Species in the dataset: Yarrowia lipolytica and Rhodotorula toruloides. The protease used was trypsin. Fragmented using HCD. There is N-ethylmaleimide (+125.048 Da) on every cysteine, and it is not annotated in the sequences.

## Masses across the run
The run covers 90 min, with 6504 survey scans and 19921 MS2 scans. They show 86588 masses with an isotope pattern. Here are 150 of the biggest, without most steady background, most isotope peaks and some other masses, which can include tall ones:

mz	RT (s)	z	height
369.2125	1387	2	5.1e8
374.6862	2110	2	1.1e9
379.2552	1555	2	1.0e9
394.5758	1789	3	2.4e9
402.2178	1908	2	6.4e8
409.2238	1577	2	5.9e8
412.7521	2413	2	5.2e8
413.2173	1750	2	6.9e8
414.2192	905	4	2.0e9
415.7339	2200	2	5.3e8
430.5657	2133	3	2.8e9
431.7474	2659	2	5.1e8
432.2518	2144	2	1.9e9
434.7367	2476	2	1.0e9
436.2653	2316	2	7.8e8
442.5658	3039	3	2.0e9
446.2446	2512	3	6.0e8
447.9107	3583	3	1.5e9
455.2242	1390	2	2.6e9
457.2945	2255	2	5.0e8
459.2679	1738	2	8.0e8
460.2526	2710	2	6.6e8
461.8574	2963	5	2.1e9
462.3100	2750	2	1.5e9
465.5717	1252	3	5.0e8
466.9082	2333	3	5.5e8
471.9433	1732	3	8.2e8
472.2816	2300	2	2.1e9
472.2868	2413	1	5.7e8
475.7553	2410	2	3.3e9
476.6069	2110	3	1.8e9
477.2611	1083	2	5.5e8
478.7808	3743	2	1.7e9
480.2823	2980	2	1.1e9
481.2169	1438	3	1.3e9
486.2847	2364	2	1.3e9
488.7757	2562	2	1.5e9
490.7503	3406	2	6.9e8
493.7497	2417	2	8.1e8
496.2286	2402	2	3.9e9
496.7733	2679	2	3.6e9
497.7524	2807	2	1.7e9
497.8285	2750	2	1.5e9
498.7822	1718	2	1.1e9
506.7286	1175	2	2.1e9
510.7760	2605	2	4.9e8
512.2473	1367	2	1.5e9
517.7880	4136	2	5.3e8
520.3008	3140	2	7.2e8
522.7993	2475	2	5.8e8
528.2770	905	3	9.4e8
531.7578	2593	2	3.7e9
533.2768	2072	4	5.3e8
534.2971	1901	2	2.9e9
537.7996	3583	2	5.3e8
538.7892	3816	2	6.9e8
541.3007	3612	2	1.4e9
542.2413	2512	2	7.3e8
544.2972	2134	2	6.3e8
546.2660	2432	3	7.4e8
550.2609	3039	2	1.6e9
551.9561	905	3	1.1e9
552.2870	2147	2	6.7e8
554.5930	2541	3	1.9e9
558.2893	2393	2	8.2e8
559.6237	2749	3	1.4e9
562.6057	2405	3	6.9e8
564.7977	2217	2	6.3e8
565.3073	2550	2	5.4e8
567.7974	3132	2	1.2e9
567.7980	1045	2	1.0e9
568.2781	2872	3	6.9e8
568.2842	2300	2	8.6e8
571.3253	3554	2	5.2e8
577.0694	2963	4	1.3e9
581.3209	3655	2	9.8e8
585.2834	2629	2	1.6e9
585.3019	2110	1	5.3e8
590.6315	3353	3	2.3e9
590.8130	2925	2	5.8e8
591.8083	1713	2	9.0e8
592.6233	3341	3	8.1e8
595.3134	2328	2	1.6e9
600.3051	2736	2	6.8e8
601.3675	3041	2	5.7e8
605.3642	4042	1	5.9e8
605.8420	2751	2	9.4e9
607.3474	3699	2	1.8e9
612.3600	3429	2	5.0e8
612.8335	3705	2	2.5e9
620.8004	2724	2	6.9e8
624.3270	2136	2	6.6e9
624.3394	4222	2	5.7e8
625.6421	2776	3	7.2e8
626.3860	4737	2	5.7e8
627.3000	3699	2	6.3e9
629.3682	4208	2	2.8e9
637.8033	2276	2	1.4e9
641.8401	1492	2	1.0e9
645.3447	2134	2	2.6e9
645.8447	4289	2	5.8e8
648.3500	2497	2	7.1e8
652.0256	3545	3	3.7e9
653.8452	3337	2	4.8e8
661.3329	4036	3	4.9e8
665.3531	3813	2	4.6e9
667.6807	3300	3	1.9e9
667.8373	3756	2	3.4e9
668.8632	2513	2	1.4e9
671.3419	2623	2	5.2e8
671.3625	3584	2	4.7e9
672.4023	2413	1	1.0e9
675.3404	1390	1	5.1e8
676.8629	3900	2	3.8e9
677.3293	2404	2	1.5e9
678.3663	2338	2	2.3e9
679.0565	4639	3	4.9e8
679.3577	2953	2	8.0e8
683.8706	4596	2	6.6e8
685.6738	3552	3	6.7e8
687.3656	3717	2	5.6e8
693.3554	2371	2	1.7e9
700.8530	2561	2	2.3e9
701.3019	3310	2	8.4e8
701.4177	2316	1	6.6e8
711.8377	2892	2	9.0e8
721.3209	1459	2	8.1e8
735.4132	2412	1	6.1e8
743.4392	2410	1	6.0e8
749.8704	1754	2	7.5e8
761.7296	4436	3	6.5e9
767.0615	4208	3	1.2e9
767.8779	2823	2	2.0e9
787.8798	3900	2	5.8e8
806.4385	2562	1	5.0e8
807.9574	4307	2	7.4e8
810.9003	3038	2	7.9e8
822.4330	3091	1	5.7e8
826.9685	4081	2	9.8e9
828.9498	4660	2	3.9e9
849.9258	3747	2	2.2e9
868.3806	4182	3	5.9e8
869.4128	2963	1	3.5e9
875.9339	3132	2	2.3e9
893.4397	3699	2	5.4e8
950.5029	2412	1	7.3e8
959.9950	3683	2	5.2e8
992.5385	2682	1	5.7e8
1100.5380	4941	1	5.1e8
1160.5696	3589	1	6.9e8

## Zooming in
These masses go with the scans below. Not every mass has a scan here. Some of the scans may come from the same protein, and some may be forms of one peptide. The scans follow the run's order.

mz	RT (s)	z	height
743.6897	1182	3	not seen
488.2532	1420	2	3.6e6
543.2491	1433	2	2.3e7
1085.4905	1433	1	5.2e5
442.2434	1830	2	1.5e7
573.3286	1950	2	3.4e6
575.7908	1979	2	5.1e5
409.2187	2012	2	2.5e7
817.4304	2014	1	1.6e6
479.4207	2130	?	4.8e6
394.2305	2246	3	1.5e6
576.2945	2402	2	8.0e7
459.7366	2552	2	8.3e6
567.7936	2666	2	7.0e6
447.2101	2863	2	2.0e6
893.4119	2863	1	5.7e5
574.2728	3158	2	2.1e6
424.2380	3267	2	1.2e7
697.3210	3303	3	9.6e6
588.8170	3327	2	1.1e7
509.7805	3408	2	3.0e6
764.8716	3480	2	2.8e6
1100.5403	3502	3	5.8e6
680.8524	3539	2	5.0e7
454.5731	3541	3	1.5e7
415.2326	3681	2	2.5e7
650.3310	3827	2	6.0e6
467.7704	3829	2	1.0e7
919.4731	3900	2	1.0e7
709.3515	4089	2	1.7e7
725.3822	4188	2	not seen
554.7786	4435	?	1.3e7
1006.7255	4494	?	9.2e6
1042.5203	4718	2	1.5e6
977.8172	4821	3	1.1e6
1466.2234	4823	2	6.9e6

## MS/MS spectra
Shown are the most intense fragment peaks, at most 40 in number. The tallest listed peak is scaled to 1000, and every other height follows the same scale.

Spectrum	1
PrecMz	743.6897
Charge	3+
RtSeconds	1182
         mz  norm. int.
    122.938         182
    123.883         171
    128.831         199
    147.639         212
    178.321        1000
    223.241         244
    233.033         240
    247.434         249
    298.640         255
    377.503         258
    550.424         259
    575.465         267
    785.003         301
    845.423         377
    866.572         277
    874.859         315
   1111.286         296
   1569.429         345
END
What it could be: unidentified

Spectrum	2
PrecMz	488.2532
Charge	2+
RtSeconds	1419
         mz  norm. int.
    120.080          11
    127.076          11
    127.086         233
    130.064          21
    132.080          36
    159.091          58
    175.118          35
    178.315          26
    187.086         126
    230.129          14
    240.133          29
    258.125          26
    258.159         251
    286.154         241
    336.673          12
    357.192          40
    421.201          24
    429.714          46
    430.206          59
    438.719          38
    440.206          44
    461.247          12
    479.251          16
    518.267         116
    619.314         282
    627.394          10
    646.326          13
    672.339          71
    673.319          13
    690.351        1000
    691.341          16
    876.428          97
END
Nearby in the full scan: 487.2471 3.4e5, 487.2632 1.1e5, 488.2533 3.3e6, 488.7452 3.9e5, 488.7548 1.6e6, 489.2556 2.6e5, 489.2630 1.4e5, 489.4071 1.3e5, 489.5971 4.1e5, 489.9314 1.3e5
What it could be:
1. VWATGNTAR (confidence 0.99)
Interpreted peaks:
  159.091 Imm-W
  175.118 y1
  230.129 internal-WA-CO
  258.125 internal-WA
  258.159 a2
  286.154 b2
  336.673 y7-H2O++
  357.192 b3
  429.714 y8-H2O++
  430.206 y8-NH3++
  438.719 y8++
  461.247 y4
  479.251 precursor-H2O++
  518.267 y5
  619.314 y6
  672.339 y7-H2O
  673.319 y7-NH3
  690.351 y7
  876.428 y8

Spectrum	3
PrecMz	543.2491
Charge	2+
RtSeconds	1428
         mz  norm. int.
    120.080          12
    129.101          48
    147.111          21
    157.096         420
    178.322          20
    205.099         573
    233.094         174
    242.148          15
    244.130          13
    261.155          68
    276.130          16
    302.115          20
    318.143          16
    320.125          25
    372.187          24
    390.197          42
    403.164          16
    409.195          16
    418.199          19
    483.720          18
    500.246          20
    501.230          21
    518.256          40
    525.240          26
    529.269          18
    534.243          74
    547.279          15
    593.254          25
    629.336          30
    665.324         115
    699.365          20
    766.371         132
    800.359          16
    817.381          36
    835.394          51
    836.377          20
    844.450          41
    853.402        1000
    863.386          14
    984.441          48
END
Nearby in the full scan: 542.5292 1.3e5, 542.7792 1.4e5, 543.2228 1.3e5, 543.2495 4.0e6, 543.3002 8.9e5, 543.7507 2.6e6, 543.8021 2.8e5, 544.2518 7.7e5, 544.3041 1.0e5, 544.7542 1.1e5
What it could be:
1. TMSTFQENK (confidence 0.99)
Interpreted peaks:
  120.080 Imm-F
  129.101 y1-H2O
  147.111 y1
  205.099 a2
  233.094 b2
  244.130 y2-NH3
  261.155 y2
  302.115 b3-H2O
  320.125 b3
  372.187 y3-H2O
  390.197 y3
  403.164 b4-H2O
  418.199 y7-H2O++
  483.720 y8-H2O++
  500.246 y4-H2O
  501.230 y4-NH3
  518.256 y4
  534.243 precursor-H2O++
  665.324 y5
  766.371 y6
  835.394 y7-H2O
  836.377 y7-NH3
  853.402 y7
  984.441 y8

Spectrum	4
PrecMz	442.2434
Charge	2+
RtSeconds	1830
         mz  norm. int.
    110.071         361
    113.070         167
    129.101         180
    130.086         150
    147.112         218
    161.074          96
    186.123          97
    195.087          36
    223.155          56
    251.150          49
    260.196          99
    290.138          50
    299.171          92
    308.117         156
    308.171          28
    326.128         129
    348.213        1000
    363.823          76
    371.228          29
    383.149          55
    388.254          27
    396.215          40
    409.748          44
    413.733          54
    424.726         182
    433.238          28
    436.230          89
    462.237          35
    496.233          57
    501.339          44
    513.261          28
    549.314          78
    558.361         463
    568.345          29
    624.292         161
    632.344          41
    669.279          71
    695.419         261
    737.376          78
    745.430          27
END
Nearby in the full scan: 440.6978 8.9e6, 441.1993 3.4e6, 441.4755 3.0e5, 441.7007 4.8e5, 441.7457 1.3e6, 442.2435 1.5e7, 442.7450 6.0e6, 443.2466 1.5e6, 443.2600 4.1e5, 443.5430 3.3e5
What it could be:
1. GMHGLQLK (confidence 0.99)
Interpreted peaks:
  110.071 Imm-H
  129.101 y1-H2O
  130.086 y1-NH3
  147.112 y1
  161.074 a2
  195.087 internal-HG
  260.196 y2
  299.171 internal-GLQ
  308.117 b3-H2O
  308.171 internal-HGL
  326.128 b3
  348.213 y6++
  371.228 y3-NH3
  383.149 b4
  388.254 y3
  413.733 y7++
  433.238 precursor-H2O++
  436.230 internal-HGLQ
  496.233 b5
  501.339 y4
  558.361 y5
  624.292 b6
  695.419 y6
  737.376 b7

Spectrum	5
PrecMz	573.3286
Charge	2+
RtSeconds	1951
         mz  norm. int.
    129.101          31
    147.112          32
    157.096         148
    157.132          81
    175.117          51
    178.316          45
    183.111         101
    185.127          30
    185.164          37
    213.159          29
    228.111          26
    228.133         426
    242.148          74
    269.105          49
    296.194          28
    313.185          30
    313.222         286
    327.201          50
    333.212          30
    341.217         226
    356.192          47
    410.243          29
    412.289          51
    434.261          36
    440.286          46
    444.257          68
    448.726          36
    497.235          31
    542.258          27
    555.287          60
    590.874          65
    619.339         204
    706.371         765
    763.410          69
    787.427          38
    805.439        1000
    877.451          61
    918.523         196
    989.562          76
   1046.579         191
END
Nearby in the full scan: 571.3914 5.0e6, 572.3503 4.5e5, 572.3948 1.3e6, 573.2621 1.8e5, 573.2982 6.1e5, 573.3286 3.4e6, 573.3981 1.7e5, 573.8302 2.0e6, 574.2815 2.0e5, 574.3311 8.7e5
What it could be:
1. VGAIVSGQTSVK (confidence 0.99)
Interpreted peaks:
  129.101 a2
  147.112 y1
  157.096 b2
  157.132 internal-AI-CO
  185.127 internal-AI
  185.164 internal-IV-CO
  213.159 internal-IV
  228.133 b3
  242.148 internal-GAI
  313.222 a4
  333.212 y3
  341.217 b4
  412.289 a5
  434.261 y4
  440.286 b5
  619.339 y6
  706.371 y7
  787.427 y8-H2O
  805.439 y8
  918.523 y9
  989.562 y10
  1046.579 y11

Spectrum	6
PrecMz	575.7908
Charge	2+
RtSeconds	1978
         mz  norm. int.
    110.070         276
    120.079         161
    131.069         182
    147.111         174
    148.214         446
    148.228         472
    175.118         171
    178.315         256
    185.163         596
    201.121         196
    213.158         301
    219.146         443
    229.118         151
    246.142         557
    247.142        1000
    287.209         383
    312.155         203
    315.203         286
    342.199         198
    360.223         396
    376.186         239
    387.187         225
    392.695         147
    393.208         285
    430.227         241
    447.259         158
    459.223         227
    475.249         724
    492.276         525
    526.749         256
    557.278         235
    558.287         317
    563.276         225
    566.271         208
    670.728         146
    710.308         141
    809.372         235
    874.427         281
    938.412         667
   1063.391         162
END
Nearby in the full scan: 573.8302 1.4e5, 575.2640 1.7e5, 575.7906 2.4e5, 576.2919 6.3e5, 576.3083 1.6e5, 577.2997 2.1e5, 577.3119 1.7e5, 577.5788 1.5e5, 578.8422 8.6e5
What it could be:
1. VLEVM(ox)AETSR (confidence 0.99)
Interpreted peaks:
  175.118 y1
  185.163 a2
  213.158 b2
  342.199 b3
  563.276 y5
  710.308 y6
  809.372 y7
  938.412 y8

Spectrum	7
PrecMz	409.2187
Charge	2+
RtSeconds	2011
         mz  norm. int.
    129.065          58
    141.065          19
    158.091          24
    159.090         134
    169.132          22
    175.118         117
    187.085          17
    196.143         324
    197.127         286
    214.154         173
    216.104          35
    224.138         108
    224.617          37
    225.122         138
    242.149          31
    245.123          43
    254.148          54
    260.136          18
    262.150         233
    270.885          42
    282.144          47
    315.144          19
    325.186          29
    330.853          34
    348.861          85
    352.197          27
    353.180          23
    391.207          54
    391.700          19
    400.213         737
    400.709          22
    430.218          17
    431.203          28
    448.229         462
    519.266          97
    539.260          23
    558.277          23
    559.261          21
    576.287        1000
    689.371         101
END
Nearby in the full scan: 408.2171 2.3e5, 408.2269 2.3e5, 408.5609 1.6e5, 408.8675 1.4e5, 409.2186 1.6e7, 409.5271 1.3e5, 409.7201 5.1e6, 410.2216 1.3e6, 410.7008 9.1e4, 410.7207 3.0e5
What it could be:
1. QLGAWSR (confidence 0.99)
Interpreted peaks:
  129.065 internal-GA
  158.091 y1-NH3
  159.090 Imm-W
  175.118 y1
  214.154 a2
  224.138 b2-H2O
  225.122 b2-NH3
  242.149 b2
  245.123 y2-NH3
  260.136 y4++
  262.150 y2
  282.144 b3-NH3
  315.144 internal-GAW
  352.197 b4-H2O
  353.180 b4-NH3
  400.213 precursor-H2O++
  400.709 precursor-NH3++
  430.218 y3-H2O
  431.203 y3-NH3
  448.229 y3
  519.266 y4
  539.260 b5-NH3
  558.277 y5-H2O
  559.261 y5-NH3
  576.287 y5
  689.371 y6

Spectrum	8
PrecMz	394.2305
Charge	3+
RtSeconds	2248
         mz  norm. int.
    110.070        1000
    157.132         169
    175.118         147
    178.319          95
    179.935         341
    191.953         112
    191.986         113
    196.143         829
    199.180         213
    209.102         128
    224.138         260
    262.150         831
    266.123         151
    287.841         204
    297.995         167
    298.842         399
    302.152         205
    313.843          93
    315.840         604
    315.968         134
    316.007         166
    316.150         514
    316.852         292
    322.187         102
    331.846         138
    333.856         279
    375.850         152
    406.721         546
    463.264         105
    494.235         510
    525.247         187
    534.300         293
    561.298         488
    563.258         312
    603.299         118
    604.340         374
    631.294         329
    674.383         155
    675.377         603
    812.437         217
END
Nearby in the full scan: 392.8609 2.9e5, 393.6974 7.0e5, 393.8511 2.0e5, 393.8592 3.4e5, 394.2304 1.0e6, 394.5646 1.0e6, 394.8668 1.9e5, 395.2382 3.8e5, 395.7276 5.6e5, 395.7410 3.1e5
What it could be:
1. LAALHASLTQR (confidence 0.99)
Interpreted peaks:
  110.070 Imm-H
  157.132 a2
  175.118 y1
  322.187 internal-ALH
  406.721 y7++
  463.264 y8++
  534.300 y10++
  604.340 y5
  675.377 y6
  812.437 y7

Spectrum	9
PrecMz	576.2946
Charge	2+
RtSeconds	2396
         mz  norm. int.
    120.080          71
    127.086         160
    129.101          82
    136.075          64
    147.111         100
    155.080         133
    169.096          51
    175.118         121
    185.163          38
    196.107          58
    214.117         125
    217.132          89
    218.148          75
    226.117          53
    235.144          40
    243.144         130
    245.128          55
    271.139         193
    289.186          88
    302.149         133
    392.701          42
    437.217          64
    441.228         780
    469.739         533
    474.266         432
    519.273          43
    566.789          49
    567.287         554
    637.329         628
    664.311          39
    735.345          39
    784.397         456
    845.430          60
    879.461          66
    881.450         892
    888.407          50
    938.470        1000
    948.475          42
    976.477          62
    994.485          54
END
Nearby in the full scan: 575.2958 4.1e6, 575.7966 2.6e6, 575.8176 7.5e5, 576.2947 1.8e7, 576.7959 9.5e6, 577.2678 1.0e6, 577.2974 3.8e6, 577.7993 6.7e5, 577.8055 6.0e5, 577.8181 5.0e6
What it could be:
1. GGVGPFYGQAAK (confidence 0.99)
Interpreted peaks:
  120.080 Imm-F
  127.086 internal-GP-CO
  129.101 y1-H2O
  136.075 Imm-Y
  147.111 y1
  155.080 internal-GP
  196.107 b3-H2O
  214.117 b3
  217.132 internal-PF-CO
  218.148 y2
  243.144 a4
  245.128 internal-PF
  271.139 b4
  289.186 y3
  302.149 internal-GPF
  392.701 y7++
  441.228 y8++
  469.739 y9++
  474.266 y5
  519.273 y10++
  567.287 precursor-H2O++
  637.329 y6
  664.311 internal-PFYGQA
  735.345 b8
  784.397 y7
  881.450 y8
  938.470 y9

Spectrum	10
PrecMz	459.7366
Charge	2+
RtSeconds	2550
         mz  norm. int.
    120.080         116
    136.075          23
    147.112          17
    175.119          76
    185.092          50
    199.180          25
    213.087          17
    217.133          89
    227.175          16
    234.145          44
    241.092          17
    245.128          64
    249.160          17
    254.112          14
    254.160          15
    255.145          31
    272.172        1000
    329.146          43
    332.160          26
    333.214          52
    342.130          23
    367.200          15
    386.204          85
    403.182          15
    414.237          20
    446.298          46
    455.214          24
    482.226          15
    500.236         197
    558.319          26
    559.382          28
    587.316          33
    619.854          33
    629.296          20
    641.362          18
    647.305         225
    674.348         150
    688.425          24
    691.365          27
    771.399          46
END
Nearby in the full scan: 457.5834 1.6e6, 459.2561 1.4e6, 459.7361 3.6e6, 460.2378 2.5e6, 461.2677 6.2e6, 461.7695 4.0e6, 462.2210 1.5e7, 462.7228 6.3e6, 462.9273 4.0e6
What it could be:
1. FPSSLDPR (confidence 0.99)
Interpreted peaks:
  120.080 Imm-F
  175.119 y1
  185.092 internal-PS
  213.087 internal-DP
  217.133 a2
  245.128 b2
  254.160 y2-H2O
  255.145 y2-NH3
  272.172 y2
  332.160 b3
  386.204 y7++
  403.182 internal-SSLD
  500.236 internal-PSSLD
  587.316 y5
  629.296 b6-H2O
  647.305 b6
  674.348 y6
  771.399 y7

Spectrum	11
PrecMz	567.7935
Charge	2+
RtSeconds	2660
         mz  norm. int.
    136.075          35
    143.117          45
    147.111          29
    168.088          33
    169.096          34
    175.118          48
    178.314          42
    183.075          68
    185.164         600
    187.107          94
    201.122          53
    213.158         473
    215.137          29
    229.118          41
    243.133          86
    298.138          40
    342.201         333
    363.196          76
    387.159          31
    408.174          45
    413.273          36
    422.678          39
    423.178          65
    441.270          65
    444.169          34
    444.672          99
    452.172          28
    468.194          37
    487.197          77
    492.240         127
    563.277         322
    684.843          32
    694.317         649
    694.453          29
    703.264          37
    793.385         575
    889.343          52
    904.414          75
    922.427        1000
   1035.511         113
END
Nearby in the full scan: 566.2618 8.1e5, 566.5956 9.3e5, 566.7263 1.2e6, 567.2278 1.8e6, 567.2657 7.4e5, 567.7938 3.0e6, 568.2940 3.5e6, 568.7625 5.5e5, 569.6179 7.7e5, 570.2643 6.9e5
Relative to scan 6, this peptide measures about 15.99 Da lighter. Shared peaks include scan 6's b2, b3, y1 and y5. Moved by the same mass: scan 6's y6 to 694.317, y7 to 793.385, y8 to 922.427.
What it could be:
1. VLEVMAETSR (confidence 0.99)
Interpreted peaks:
  175.118 y1
  185.164 a2
  201.122 internal-EV-CO
  213.158 b2
  215.137 internal-LE-CO
  229.118 internal-EV
  243.133 internal-LE
  342.201 b3
  363.196 y3
  413.273 a4
  441.270 b4
  492.240 y4
  563.277 y5
  694.317 y6
  793.385 y7
  904.414 y8-H2O
  922.427 y8
  1035.511 y9

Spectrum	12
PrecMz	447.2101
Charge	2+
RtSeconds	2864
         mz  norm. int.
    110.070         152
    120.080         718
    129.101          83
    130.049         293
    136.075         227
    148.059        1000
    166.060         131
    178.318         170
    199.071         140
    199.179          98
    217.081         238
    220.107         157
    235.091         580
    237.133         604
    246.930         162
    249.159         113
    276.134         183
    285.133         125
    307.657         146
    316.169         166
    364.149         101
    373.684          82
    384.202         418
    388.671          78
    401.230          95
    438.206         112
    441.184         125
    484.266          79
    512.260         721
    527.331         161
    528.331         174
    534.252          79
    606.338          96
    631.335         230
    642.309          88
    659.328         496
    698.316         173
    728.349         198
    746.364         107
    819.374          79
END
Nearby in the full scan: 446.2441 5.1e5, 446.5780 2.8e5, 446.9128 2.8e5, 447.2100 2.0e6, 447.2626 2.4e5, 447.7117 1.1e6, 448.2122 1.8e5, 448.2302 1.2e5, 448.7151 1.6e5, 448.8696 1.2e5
What it could be:
1. VHFQFSE (confidence 0.98)
Interpreted peaks:
  110.070 Imm-H
  120.080 Imm-F
  130.049 y1-H2O
  148.059 y1
  217.081 y2-H2O
  235.091 y2
  237.133 b2
  276.134 internal-FQ
  285.133 internal-HF
  364.149 y3-H2O
  373.684 b6++
  384.202 b3
  388.671 y6-H2O++
  438.206 precursor-H2O++
  484.266 a4
  512.260 b4
  631.335 a5
  642.309 b5-NH3
  659.328 b5
  728.349 b6-H2O
  746.364 b6

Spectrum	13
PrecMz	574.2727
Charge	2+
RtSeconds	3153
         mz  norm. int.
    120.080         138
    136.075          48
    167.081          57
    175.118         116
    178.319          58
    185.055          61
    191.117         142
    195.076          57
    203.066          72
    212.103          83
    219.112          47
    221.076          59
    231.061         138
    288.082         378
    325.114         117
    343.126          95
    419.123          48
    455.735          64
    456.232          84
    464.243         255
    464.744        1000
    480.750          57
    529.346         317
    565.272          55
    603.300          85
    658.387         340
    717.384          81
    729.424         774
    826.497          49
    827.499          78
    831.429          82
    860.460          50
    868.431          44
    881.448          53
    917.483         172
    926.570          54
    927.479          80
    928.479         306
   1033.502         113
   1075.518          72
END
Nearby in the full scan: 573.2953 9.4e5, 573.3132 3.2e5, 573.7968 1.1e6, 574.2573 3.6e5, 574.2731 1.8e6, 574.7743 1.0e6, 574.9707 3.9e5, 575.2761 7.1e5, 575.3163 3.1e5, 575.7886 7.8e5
What it could be:
1. DDGMAEGALLR (confidence 0.99)
Interpreted peaks:
  175.118 y1
  203.066 a2
  231.061 b2
  288.082 b3
  419.123 b4
  529.346 y5
  565.272 precursor-H2O++
  658.387 y6
  729.424 y7
  860.460 y8
  917.483 y9

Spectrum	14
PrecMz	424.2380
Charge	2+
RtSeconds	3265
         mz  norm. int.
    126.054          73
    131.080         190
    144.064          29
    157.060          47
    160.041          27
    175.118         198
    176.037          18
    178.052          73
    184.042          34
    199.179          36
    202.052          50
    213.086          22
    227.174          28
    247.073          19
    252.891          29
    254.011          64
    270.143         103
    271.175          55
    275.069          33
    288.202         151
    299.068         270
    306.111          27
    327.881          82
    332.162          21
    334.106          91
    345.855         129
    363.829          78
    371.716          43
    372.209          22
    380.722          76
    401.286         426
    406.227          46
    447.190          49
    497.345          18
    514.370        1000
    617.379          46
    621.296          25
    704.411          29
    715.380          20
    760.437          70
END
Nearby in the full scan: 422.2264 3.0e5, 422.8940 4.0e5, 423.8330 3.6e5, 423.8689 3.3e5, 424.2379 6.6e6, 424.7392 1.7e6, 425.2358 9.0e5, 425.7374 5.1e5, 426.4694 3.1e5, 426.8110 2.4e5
What it could be:
1. MDSLLIR (confidence 0.70)
Interpreted peaks:
  175.118 y1
  199.179 internal-LL-CO
  227.174 internal-LL
  247.073 b2
  271.175 y2-NH3
  288.202 y2
  306.111 a3
  334.106 b3
  401.286 y3
  447.190 b4
  497.345 y4-NH3
  514.370 y4

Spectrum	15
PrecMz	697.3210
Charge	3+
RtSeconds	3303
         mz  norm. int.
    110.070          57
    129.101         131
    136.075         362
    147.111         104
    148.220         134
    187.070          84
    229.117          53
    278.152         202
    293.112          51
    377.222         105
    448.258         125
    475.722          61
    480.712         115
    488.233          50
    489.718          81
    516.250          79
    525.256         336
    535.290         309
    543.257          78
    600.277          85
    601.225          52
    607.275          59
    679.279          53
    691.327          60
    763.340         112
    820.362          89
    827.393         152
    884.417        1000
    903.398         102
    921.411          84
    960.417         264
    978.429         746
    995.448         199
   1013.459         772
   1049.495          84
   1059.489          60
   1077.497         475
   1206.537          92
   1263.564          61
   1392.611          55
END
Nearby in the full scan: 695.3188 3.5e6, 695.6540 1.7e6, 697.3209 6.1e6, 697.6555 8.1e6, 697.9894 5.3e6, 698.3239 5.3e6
What it could be:
1. YELHGYGTGVEGEYSAVMK (confidence 0.99)
Interpreted peaks:
  110.070 Imm-H
  129.101 y1-H2O
  136.075 Imm-Y
  147.111 y1
  187.070 internal-EG
  229.117 internal-VE
  278.152 y2
  293.112 b2
  377.222 y3
  448.258 y4
  480.712 b9-H2O++
  489.718 b9++
  535.290 y5
  543.257 b4
  600.277 b5
  763.340 b6
  820.362 b7
  827.393 y7
  884.417 y8
  903.398 b8-H2O
  921.411 b8
  960.417 b9-H2O
  978.429 b9
  995.448 y9-H2O
  1013.459 y9
  1059.489 b10-H2O
  1077.497 b10
  1206.537 b11
  1263.564 b12
  1392.611 b13

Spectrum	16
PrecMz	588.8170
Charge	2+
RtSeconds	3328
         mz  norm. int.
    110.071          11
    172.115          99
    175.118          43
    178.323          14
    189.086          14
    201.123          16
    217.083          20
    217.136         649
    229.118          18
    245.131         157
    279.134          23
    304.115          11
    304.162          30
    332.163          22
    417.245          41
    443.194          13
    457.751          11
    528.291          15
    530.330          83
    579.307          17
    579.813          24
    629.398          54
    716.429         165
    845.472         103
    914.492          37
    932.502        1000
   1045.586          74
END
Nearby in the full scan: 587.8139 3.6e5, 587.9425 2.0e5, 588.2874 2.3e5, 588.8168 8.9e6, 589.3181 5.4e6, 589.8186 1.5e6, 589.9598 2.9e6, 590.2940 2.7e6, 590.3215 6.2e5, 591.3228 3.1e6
What it could be:
1. MIFRTANAPR (confidence 0.40)
Interpreted peaks:
  175.118 y1
  217.136 a2
  245.131 b2
  457.751 y8-H2O++
  528.291 y5
  579.813 precursor-H2O++
  914.492 y8-H2O
  932.502 y8
  1045.586 y9

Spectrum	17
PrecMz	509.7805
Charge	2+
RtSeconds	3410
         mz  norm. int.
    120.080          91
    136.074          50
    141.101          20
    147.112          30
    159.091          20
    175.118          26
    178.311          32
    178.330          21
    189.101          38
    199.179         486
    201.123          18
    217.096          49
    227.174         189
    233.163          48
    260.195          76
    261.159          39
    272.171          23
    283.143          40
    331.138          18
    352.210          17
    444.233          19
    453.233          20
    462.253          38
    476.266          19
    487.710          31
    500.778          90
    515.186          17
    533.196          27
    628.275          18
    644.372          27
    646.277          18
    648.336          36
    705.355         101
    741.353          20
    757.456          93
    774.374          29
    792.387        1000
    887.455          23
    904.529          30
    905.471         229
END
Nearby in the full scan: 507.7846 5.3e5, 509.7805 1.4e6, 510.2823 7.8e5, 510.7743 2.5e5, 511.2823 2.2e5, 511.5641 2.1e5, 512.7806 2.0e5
What it could be:
1. ILSGWSDLK (confidence 0.99)
Interpreted peaks:
  147.112 y1
  159.091 Imm-W
  199.179 a2
  201.123 internal-LS
  227.174 b2
  260.195 y2
  331.138 internal-SGW
  444.233 y8-H2O++
  453.233 y8++
  462.253 y4
  500.778 precursor-H2O++
  648.336 y5
  705.355 y6
  741.353 b7-H2O
  774.374 y7-H2O
  792.387 y7
  887.455 y8-H2O
  905.471 y8

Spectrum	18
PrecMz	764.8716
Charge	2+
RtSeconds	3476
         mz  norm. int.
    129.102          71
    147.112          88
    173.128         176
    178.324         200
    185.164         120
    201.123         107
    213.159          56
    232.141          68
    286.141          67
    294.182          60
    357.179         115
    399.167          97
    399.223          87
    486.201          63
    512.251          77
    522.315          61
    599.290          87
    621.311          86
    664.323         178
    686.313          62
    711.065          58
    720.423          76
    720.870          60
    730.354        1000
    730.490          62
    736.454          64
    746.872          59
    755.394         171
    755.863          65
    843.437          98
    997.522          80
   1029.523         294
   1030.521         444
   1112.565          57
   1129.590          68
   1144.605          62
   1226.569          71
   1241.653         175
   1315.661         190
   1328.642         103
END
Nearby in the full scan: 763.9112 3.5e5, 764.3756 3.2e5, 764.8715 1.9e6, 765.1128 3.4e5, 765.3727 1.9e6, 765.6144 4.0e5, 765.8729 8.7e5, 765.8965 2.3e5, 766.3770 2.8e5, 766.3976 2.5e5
What it could be:
1. TVSPDWIPGTGAN(deam)GR (confidence 0.75)
Interpreted peaks:
  173.128 a2
  201.123 b2
  232.141 y2
  399.167 internal-PDW
  486.201 internal-SPDW
  512.251 internal-PDWI
  621.311 y12++
  686.313 b6
  730.354 y8
  755.863 precursor-H2O++
  843.437 y9
  1029.523 y10
  1328.642 y13

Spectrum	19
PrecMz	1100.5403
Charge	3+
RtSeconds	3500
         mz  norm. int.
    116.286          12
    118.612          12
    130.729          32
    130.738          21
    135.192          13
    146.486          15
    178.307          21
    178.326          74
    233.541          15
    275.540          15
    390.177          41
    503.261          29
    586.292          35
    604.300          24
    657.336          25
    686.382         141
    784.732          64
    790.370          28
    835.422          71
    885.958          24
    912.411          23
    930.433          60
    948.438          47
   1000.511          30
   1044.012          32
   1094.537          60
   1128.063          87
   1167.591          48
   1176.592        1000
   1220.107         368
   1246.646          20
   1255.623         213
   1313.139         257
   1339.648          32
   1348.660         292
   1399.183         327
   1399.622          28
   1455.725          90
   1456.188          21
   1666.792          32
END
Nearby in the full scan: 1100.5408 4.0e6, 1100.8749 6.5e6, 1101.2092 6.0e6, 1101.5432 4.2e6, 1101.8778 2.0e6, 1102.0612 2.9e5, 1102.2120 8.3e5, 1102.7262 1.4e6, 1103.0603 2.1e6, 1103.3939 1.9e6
What it could be:
1. FGGQLTADASPPASGATTPTGLGSAERDPATLER (confidence 0.90)
Interpreted peaks:
  390.177 b4
  503.261 b5
  586.292 b6-H2O
  604.300 b6
  657.336 b7-H2O
  686.382 y6
  790.370 b8
  835.422 y16++
  885.958 y17++
  930.433 b10-H2O
  948.438 b10
  1000.511 y20++
  1044.012 y21++
  1094.537 precursor-H2O+++
  1128.063 y23++
  1167.591 y24-H2O++
  1176.592 y24++
  1220.107 y25++
  1255.623 y26++
  1313.139 y27++
  1348.660 y28++
  1399.183 y29++
  1455.725 y30++

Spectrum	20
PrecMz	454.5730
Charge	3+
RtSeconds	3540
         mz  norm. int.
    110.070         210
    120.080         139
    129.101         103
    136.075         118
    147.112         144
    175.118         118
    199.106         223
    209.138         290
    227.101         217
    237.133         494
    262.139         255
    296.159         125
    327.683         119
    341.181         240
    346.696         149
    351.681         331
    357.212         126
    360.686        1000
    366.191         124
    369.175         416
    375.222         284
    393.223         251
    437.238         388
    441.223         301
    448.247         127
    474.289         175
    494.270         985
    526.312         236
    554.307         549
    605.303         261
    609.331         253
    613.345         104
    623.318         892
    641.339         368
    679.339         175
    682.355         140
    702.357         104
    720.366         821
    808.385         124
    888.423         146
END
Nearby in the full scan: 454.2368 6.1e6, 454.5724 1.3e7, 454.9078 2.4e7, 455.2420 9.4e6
What it could be:
1. HVFGLSPETFAR selected as M+1 (confidence 0.99)
Interpreted peaks:
  110.070 Imm-H
  120.080 Imm-F
  175.118 y1
  199.106 internal-PE-CO
  209.138 a2
  227.101 internal-PE
  237.133 b2
  351.681 y6-H2O++
  360.686 y6++
  366.191 b3-H2O
  393.223 y3
  441.223 b4
  494.270 y4
  526.312 a5
  554.307 b5
  605.303 y5-H2O
  613.345 a6
  623.318 y5
  641.339 b6
  702.357 y6-H2O
  720.366 y6

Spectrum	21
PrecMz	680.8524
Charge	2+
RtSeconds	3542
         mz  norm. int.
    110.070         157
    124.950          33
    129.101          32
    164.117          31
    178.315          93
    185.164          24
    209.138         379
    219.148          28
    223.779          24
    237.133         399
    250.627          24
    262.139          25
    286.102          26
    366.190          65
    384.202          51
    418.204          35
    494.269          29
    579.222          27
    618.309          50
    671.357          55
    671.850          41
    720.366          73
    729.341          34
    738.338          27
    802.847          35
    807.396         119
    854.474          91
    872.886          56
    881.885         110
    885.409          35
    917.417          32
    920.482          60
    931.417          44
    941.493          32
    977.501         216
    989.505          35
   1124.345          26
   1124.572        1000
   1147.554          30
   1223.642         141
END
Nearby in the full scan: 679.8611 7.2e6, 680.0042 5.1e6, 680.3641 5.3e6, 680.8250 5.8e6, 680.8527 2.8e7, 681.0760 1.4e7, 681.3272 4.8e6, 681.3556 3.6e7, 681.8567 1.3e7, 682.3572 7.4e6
What it could be:
1. HVFGLSPETFAR (confidence 0.99)
Interpreted peaks:
  110.070 Imm-H
  209.138 a2
  237.133 b2
  366.190 b3-H2O
  384.202 b3
  494.269 y4
  671.850 precursor-H2O++
  720.366 y6
  807.396 y7
  920.482 y8
  977.501 y9
  1124.572 y10
  1223.642 y11

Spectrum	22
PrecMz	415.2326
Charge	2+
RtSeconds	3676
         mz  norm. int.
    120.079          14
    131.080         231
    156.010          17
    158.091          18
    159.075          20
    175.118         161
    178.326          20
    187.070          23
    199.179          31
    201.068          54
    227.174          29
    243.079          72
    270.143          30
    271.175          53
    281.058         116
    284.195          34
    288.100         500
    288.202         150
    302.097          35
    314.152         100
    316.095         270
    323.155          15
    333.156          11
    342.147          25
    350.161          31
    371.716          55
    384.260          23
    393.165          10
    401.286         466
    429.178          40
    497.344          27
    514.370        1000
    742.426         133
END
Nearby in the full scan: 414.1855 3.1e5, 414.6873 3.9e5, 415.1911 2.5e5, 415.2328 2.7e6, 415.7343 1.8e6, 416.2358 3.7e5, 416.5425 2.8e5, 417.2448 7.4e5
What it could be:
1. MD(-h2o)SLLIR (confidence 0.45)
2. MDS(-h2o)LLIR (confidence 0.35)
The peaks do not settle the modification site.
Interpreted peaks (best match):
  158.091 y1-NH3
  175.118 y1
  199.179 internal-LL-CO
  201.068 a2
  227.174 internal-LL
  271.175 y2-NH3
  288.100 a3
  288.202 y2
  316.095 b3
  384.260 y3-NH3
  401.286 y3
  429.178 b4
  497.344 y4-NH3
  514.370 y4

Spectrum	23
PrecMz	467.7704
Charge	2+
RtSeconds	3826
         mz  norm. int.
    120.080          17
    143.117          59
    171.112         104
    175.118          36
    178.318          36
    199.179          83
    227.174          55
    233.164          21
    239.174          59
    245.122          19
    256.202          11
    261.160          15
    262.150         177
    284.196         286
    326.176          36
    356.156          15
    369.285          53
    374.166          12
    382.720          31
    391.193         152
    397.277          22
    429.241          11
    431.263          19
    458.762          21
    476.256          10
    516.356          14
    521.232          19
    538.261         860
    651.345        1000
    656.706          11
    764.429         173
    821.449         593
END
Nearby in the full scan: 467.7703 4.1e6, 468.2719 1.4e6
What it could be:
1. LGILFESR (confidence 0.99)
Interpreted peaks:
  120.080 Imm-F
  143.117 a2
  171.112 b2
  175.118 y1
  199.179 internal-IL-CO
  227.174 internal-IL
  233.164 internal-LF-CO
  245.122 y2-NH3
  256.202 a3
  261.160 internal-LF
  262.150 y2
  284.196 b3
  326.176 y5++
  369.285 a4
  374.166 y3-NH3
  382.720 y6++
  391.193 y3
  397.277 b4
  431.263 internal-GILF
  458.762 precursor-H2O++
  521.232 y4-NH3
  538.261 y4
  651.345 y5
  764.429 y6
  821.449 y7

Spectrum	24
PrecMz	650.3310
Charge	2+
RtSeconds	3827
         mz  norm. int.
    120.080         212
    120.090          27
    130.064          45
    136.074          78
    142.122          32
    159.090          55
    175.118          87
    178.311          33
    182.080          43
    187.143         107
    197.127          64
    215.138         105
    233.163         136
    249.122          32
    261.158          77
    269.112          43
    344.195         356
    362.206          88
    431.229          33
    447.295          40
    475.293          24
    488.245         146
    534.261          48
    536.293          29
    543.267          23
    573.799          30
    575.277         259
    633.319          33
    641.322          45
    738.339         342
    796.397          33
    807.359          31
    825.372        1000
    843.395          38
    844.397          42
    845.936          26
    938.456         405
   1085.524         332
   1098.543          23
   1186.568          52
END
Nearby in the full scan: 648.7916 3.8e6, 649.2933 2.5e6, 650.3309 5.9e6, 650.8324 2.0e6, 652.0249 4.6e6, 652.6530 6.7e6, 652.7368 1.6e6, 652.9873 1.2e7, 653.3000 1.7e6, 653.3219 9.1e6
What it could be:
1. LTFLSYSPTDR (confidence 0.99)
Interpreted peaks:
  120.080 Imm-F
  136.074 Imm-Y
  175.118 y1
  187.143 a2
  197.127 b2-H2O
  215.138 b2
  233.163 internal-FL-CO
  249.122 internal-TF
  261.158 internal-FL
  344.195 b3-H2O
  362.206 b3
  447.295 a4
  475.293 b4
  488.245 y4
  534.261 y9-H2O++
  543.267 y9++
  575.277 y5
  641.322 precursor-H2O++
  738.339 y6
  807.359 y7-H2O
  825.372 y7
  938.456 y8
  1085.524 y9
  1186.568 y10

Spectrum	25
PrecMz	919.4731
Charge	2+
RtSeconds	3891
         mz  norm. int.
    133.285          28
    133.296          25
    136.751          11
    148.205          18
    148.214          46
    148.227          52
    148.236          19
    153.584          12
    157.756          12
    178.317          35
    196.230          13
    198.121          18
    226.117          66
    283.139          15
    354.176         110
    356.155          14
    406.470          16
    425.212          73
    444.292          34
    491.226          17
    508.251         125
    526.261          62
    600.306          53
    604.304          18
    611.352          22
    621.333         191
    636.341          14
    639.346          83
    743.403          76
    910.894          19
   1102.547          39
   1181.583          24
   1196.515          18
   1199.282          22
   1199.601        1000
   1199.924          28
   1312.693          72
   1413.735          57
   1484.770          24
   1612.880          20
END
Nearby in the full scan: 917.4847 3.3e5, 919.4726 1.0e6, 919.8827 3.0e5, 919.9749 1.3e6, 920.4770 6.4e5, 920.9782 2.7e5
What it could be:
1. PQQATIPPFDSPDAVVR (confidence 0.99)
Interpreted peaks:
  198.121 a2
  226.117 b2
  354.176 b3
  425.212 b4
  444.292 y4
  508.251 b5-H2O
  526.261 b5
  600.306 y11++
  611.352 a6
  621.333 b6-H2O
  639.346 b6
  743.403 y7
  1102.547 y10
  1181.583 y11-H2O
  1199.601 y11
  1312.693 y12
  1413.735 y13
  1484.770 y14

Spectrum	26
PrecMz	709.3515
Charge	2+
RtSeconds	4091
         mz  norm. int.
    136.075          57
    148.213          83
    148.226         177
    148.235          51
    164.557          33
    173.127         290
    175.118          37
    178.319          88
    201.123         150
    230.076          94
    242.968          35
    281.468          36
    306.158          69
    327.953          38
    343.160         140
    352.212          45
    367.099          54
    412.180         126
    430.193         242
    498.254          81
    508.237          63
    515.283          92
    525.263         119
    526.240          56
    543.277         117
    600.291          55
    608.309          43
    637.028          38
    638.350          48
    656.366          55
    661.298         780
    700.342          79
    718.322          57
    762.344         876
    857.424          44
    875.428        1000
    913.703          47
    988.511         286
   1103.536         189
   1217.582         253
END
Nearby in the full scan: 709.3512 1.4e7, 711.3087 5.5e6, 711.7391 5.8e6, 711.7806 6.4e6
What it could be:
1. SLNDLLTPEEMR (confidence 0.99)
Interpreted peaks:
  173.127 a2
  175.118 y1
  201.123 b2
  230.076 internal-ND
  306.158 y2
  343.160 internal-LND
  412.180 b4-H2O
  430.193 b4
  515.283 a5
  525.263 b5-H2O
  543.277 b5
  600.291 y10-H2O++
  638.350 b6-H2O
  656.366 b6
  661.298 y5
  700.342 precursor-H2O++
  762.344 y6
  857.424 y7-H2O
  875.428 y7
  988.511 y8
  1103.536 y9
  1217.582 y10

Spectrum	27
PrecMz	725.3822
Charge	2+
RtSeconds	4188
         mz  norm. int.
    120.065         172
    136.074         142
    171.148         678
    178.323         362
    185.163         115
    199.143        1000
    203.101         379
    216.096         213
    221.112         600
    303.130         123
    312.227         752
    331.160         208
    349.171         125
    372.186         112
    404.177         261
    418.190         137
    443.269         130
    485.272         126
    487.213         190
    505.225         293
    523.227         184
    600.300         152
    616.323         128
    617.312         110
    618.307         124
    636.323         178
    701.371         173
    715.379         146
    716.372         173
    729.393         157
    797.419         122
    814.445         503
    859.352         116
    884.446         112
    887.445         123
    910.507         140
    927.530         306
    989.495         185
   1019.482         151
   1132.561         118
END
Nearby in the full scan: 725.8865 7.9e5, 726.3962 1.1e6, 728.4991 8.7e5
What it could be:
1. VVLMSNGLISSQTT (confidence 0.99)
Interpreted peaks:
  120.065 y1
  171.148 a2
  199.143 b2
  203.101 y2-H2O
  216.096 internal-SQ
  221.112 y2
  303.130 internal-SSQ
  312.227 b3
  331.160 y3-H2O
  349.171 y3
  372.186 internal-SNGL
  404.177 internal-SSQT
  418.190 y4-H2O
  443.269 b4
  505.225 y5-H2O
  523.227 y5
  618.307 y6-H2O
  636.323 y6
  701.371 b7
  716.372 precursor-H2O++
  797.419 b8-NH3
  814.445 b8
  910.507 b9-NH3
  927.530 b9
  989.495 y10-H2O

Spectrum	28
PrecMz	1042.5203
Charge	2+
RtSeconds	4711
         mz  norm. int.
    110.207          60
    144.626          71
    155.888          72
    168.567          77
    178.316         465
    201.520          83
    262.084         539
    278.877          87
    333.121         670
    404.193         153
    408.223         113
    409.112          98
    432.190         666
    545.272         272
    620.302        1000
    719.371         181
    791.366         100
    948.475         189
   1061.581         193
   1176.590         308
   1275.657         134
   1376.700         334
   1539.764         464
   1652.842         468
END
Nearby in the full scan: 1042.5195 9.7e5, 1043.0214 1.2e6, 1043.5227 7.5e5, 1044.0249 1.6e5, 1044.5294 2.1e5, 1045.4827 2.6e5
What it could be:
1. NM(ox)AVIYTVDITQVPDFNK (confidence 0.99)
Interpreted peaks:
  262.084 b2
  333.121 b3
  404.193 a4
  408.223 y3
  432.190 b4
  545.272 b5
  620.302 y5
  719.371 y6
  791.366 b7-H2O
  948.475 y8
  1176.590 y10
  1275.657 y11
  1376.700 y12
  1539.764 y13
  1652.842 y14

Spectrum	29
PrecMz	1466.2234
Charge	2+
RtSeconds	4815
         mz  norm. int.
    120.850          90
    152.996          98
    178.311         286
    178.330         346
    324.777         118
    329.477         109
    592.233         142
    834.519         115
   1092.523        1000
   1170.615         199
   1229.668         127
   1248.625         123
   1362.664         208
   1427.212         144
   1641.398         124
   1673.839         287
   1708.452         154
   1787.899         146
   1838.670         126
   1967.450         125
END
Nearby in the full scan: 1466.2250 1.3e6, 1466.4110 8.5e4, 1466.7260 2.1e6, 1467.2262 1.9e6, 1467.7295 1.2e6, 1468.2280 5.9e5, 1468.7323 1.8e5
What it could be:
1. SENNFPSLAALNPTLNGVPTSTTNTSQR (confidence 0.60)
Interpreted peaks:
  592.233 b5
  1092.523 y10
  1170.615 y23++
  1248.625 y12
  1362.664 y13
  1673.839 y16
  1787.899 y17

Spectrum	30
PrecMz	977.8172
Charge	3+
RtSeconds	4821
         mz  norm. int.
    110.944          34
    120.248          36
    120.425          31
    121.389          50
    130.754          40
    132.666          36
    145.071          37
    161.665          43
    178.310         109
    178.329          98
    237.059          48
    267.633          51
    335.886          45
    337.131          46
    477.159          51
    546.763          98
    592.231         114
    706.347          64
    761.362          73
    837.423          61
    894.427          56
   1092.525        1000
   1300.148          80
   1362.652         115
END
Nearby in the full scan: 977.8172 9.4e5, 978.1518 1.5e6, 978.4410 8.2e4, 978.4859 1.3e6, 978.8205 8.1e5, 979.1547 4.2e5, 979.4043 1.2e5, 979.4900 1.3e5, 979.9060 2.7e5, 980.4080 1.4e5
What it could be:
1. SENNFPSLAALNPTLNGVPTSTTNTSQR (confidence 0.60)
Interpreted peaks:
  546.763 y10++
  592.231 b5
  706.347 y6
  837.423 y16++
  894.427 y8
  1092.525 y10
  1362.652 y13

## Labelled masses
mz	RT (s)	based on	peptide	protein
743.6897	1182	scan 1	unlabelled	-
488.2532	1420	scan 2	VWATGNTAR	NADH:ubiquinone reductase (non-electrogenic) (A0A061AL67)
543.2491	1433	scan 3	TMSTFQENK	NADH:ubiquinone reductase (non-electrogenic) (A0A061AL67)
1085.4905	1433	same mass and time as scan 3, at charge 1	TMSTFQENK	NADH:ubiquinone reductase (non-electrogenic) (A0A061AL67)
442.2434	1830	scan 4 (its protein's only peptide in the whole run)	GMHGLQLK	BolA domain protein (A0A511KIQ6) (rests on one peptide)
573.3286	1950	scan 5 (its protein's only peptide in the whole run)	VGAIVSGQTSVK	Prephenate dehydrogenase (A0A2T0A626) (rests on one peptide)
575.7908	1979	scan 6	VLEVM(ox)AETSR	Ribosome 60S biogenesis N-terminal-domain containing protein (A0A0K3CKV2)
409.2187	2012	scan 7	QLGAWSR	Proteophosphoglycan ppg4 (A0A0K3CJA1)
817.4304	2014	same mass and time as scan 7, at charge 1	QLGAWSR	Proteophosphoglycan ppg4 (A0A0K3CJA1)
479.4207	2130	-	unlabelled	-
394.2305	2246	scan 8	LAALHASLTQR	U3 small nucleolar RNA-associated protein 5 (A0A511KNI1)
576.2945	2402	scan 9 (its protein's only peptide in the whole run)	GGVGPFYGQAAK	Proteophosphoglycan 5 (A0A2T0AFM0) (rests on one peptide)
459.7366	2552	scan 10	FPSSLDPR	Ribosome 60S biogenesis N-terminal-domain containing protein (A0A0K3CKV2)
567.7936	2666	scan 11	VLEVMAETSR	Ribosome 60S biogenesis N-terminal-domain containing protein (A0A0K3CKV2)
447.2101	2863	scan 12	VHFQFSE	40S ribosomal protein S7 (A0A0K3CAA8)
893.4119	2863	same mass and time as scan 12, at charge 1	VHFQFSE	40S ribosomal protein S7 (A0A0K3CAA8)
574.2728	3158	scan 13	DDGMAEGALLR	Ribosome 60S biogenesis N-terminal-domain containing protein (A0A0K3CKV2)
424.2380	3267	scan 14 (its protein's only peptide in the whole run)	MDSLLIR (uncertain)	Ras family-domain containing protein (A0A2T0A586), if the peptide is right (rests on one peptide)
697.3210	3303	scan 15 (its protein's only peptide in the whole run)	YELHGYGTGVEGEYSAVMK	MTH1187/YkoF-like protein (A0A2T0A775) (rests on one peptide)
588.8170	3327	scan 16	MIFRTANAPR (only a guess)	40S ribosomal protein S7 (A0A0K3CAA8), if the peptide is right
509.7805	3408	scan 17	ILSGWSDLK	RING-type E3 ubiquitin transferase (A0A0K3CC63)
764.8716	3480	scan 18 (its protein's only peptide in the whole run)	TVSPDWIPGTGAN(deam)GR (uncertain)	FGENESH: predicted gene_2.382 protein (A0A0K3C9N9), if the peptide is right (rests on one peptide)
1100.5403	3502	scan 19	FGGQLTADASPPASGATTPTGLGSAERDPATLER	RING-type E3 ubiquitin transferase (A0A0K3CC63)
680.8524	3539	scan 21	HVFGLSPETFAR	Proteophosphoglycan ppg4 (A0A0K3CJA1)
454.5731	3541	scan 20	HVFGLSPETFAR selected as M+1	Proteophosphoglycan ppg4 (A0A0K3CJA1)
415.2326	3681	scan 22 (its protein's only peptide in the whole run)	MD(-h2o)SLLIR (site uncertain)	Ras family-domain containing protein (A0A2T0A586) (rests on one peptide)
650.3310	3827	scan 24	LTFLSYSPTDR	U3 small nucleolar RNA-associated protein 5 (A0A511KNI1)
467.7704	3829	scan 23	LGILFESR	RING-type E3 ubiquitin transferase (A0A0K3CC63)
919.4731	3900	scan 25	PQQATIPPFDSPDAVVR	Ribosome 60S biogenesis N-terminal-domain containing protein (A0A0K3CKV2)
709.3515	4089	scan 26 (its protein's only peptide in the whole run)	SLNDLLTPEEMR	RHTO0S13e01706g1_1 (A0A061BBR4) (rests on one peptide)
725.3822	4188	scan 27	VVLMSNGLISSQTT	RING-type E3 ubiquitin transferase (A0A0K3CC63)
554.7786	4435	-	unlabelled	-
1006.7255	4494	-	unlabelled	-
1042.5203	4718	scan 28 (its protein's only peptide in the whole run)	NM(ox)AVIYTVDITQVPDFNK	Spliceosomal protein DIB1 (A0A511K8H6) (rests on one peptide)
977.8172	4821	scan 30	SENNFPSLAALNPTLNGVPTSTTNTSQR (uncertain)	RING-type E3 ubiquitin transferase (A0A0K3CC63), if the peptide is right
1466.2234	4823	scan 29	SENNFPSLAALNPTLNGVPTSTTNTSQR (uncertain)	RING-type E3 ubiquitin transferase (A0A0K3CC63), if the peptide is right

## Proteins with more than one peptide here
- Scans 2 and 3: 2 peptides of NADH:ubiquinone reductase (non-electrogenic) (RHTO0S_03e08020g, A0A061AL67). These scans cover residues 369-377 and 412-420 of its 597 residues.
- Scans 6, 10, 11, 13 and 25: 4 peptides of Ribosome 60S biogenesis N-terminal-domain containing protein (FGENESH: predicted gene_10.291, A0A0K3CKV2). These scans cover residues 17-33, 375-382, 466-475 and 539-549 of its 1899 residues.
- Scans 7, 20 and 21: 2 peptides of Proteophosphoglycan ppg4 (FGENESH: predicted gene_6.49, A0A0K3CJA1). These scans cover residues 238-249 and 429-435 of its 606 residues.
- Scans 8 and 24: 2 peptides of U3 small nucleolar RNA-associated protein 5 (Rt10032_c18g5960, A0A511KNI1). These scans cover residues 302-312 and 688-698 of its 872 residues.
- Scans 17, 19, 23 and 27: 4 peptides of RING-type E3 ubiquitin transferase (FGENESH: predicted gene_4.125, A0A0K3CC63). These scans cover residues 190-197, 235-243, 467-500 and 810-823 of its 823 residues. Scans 29 and 30 may belong here too.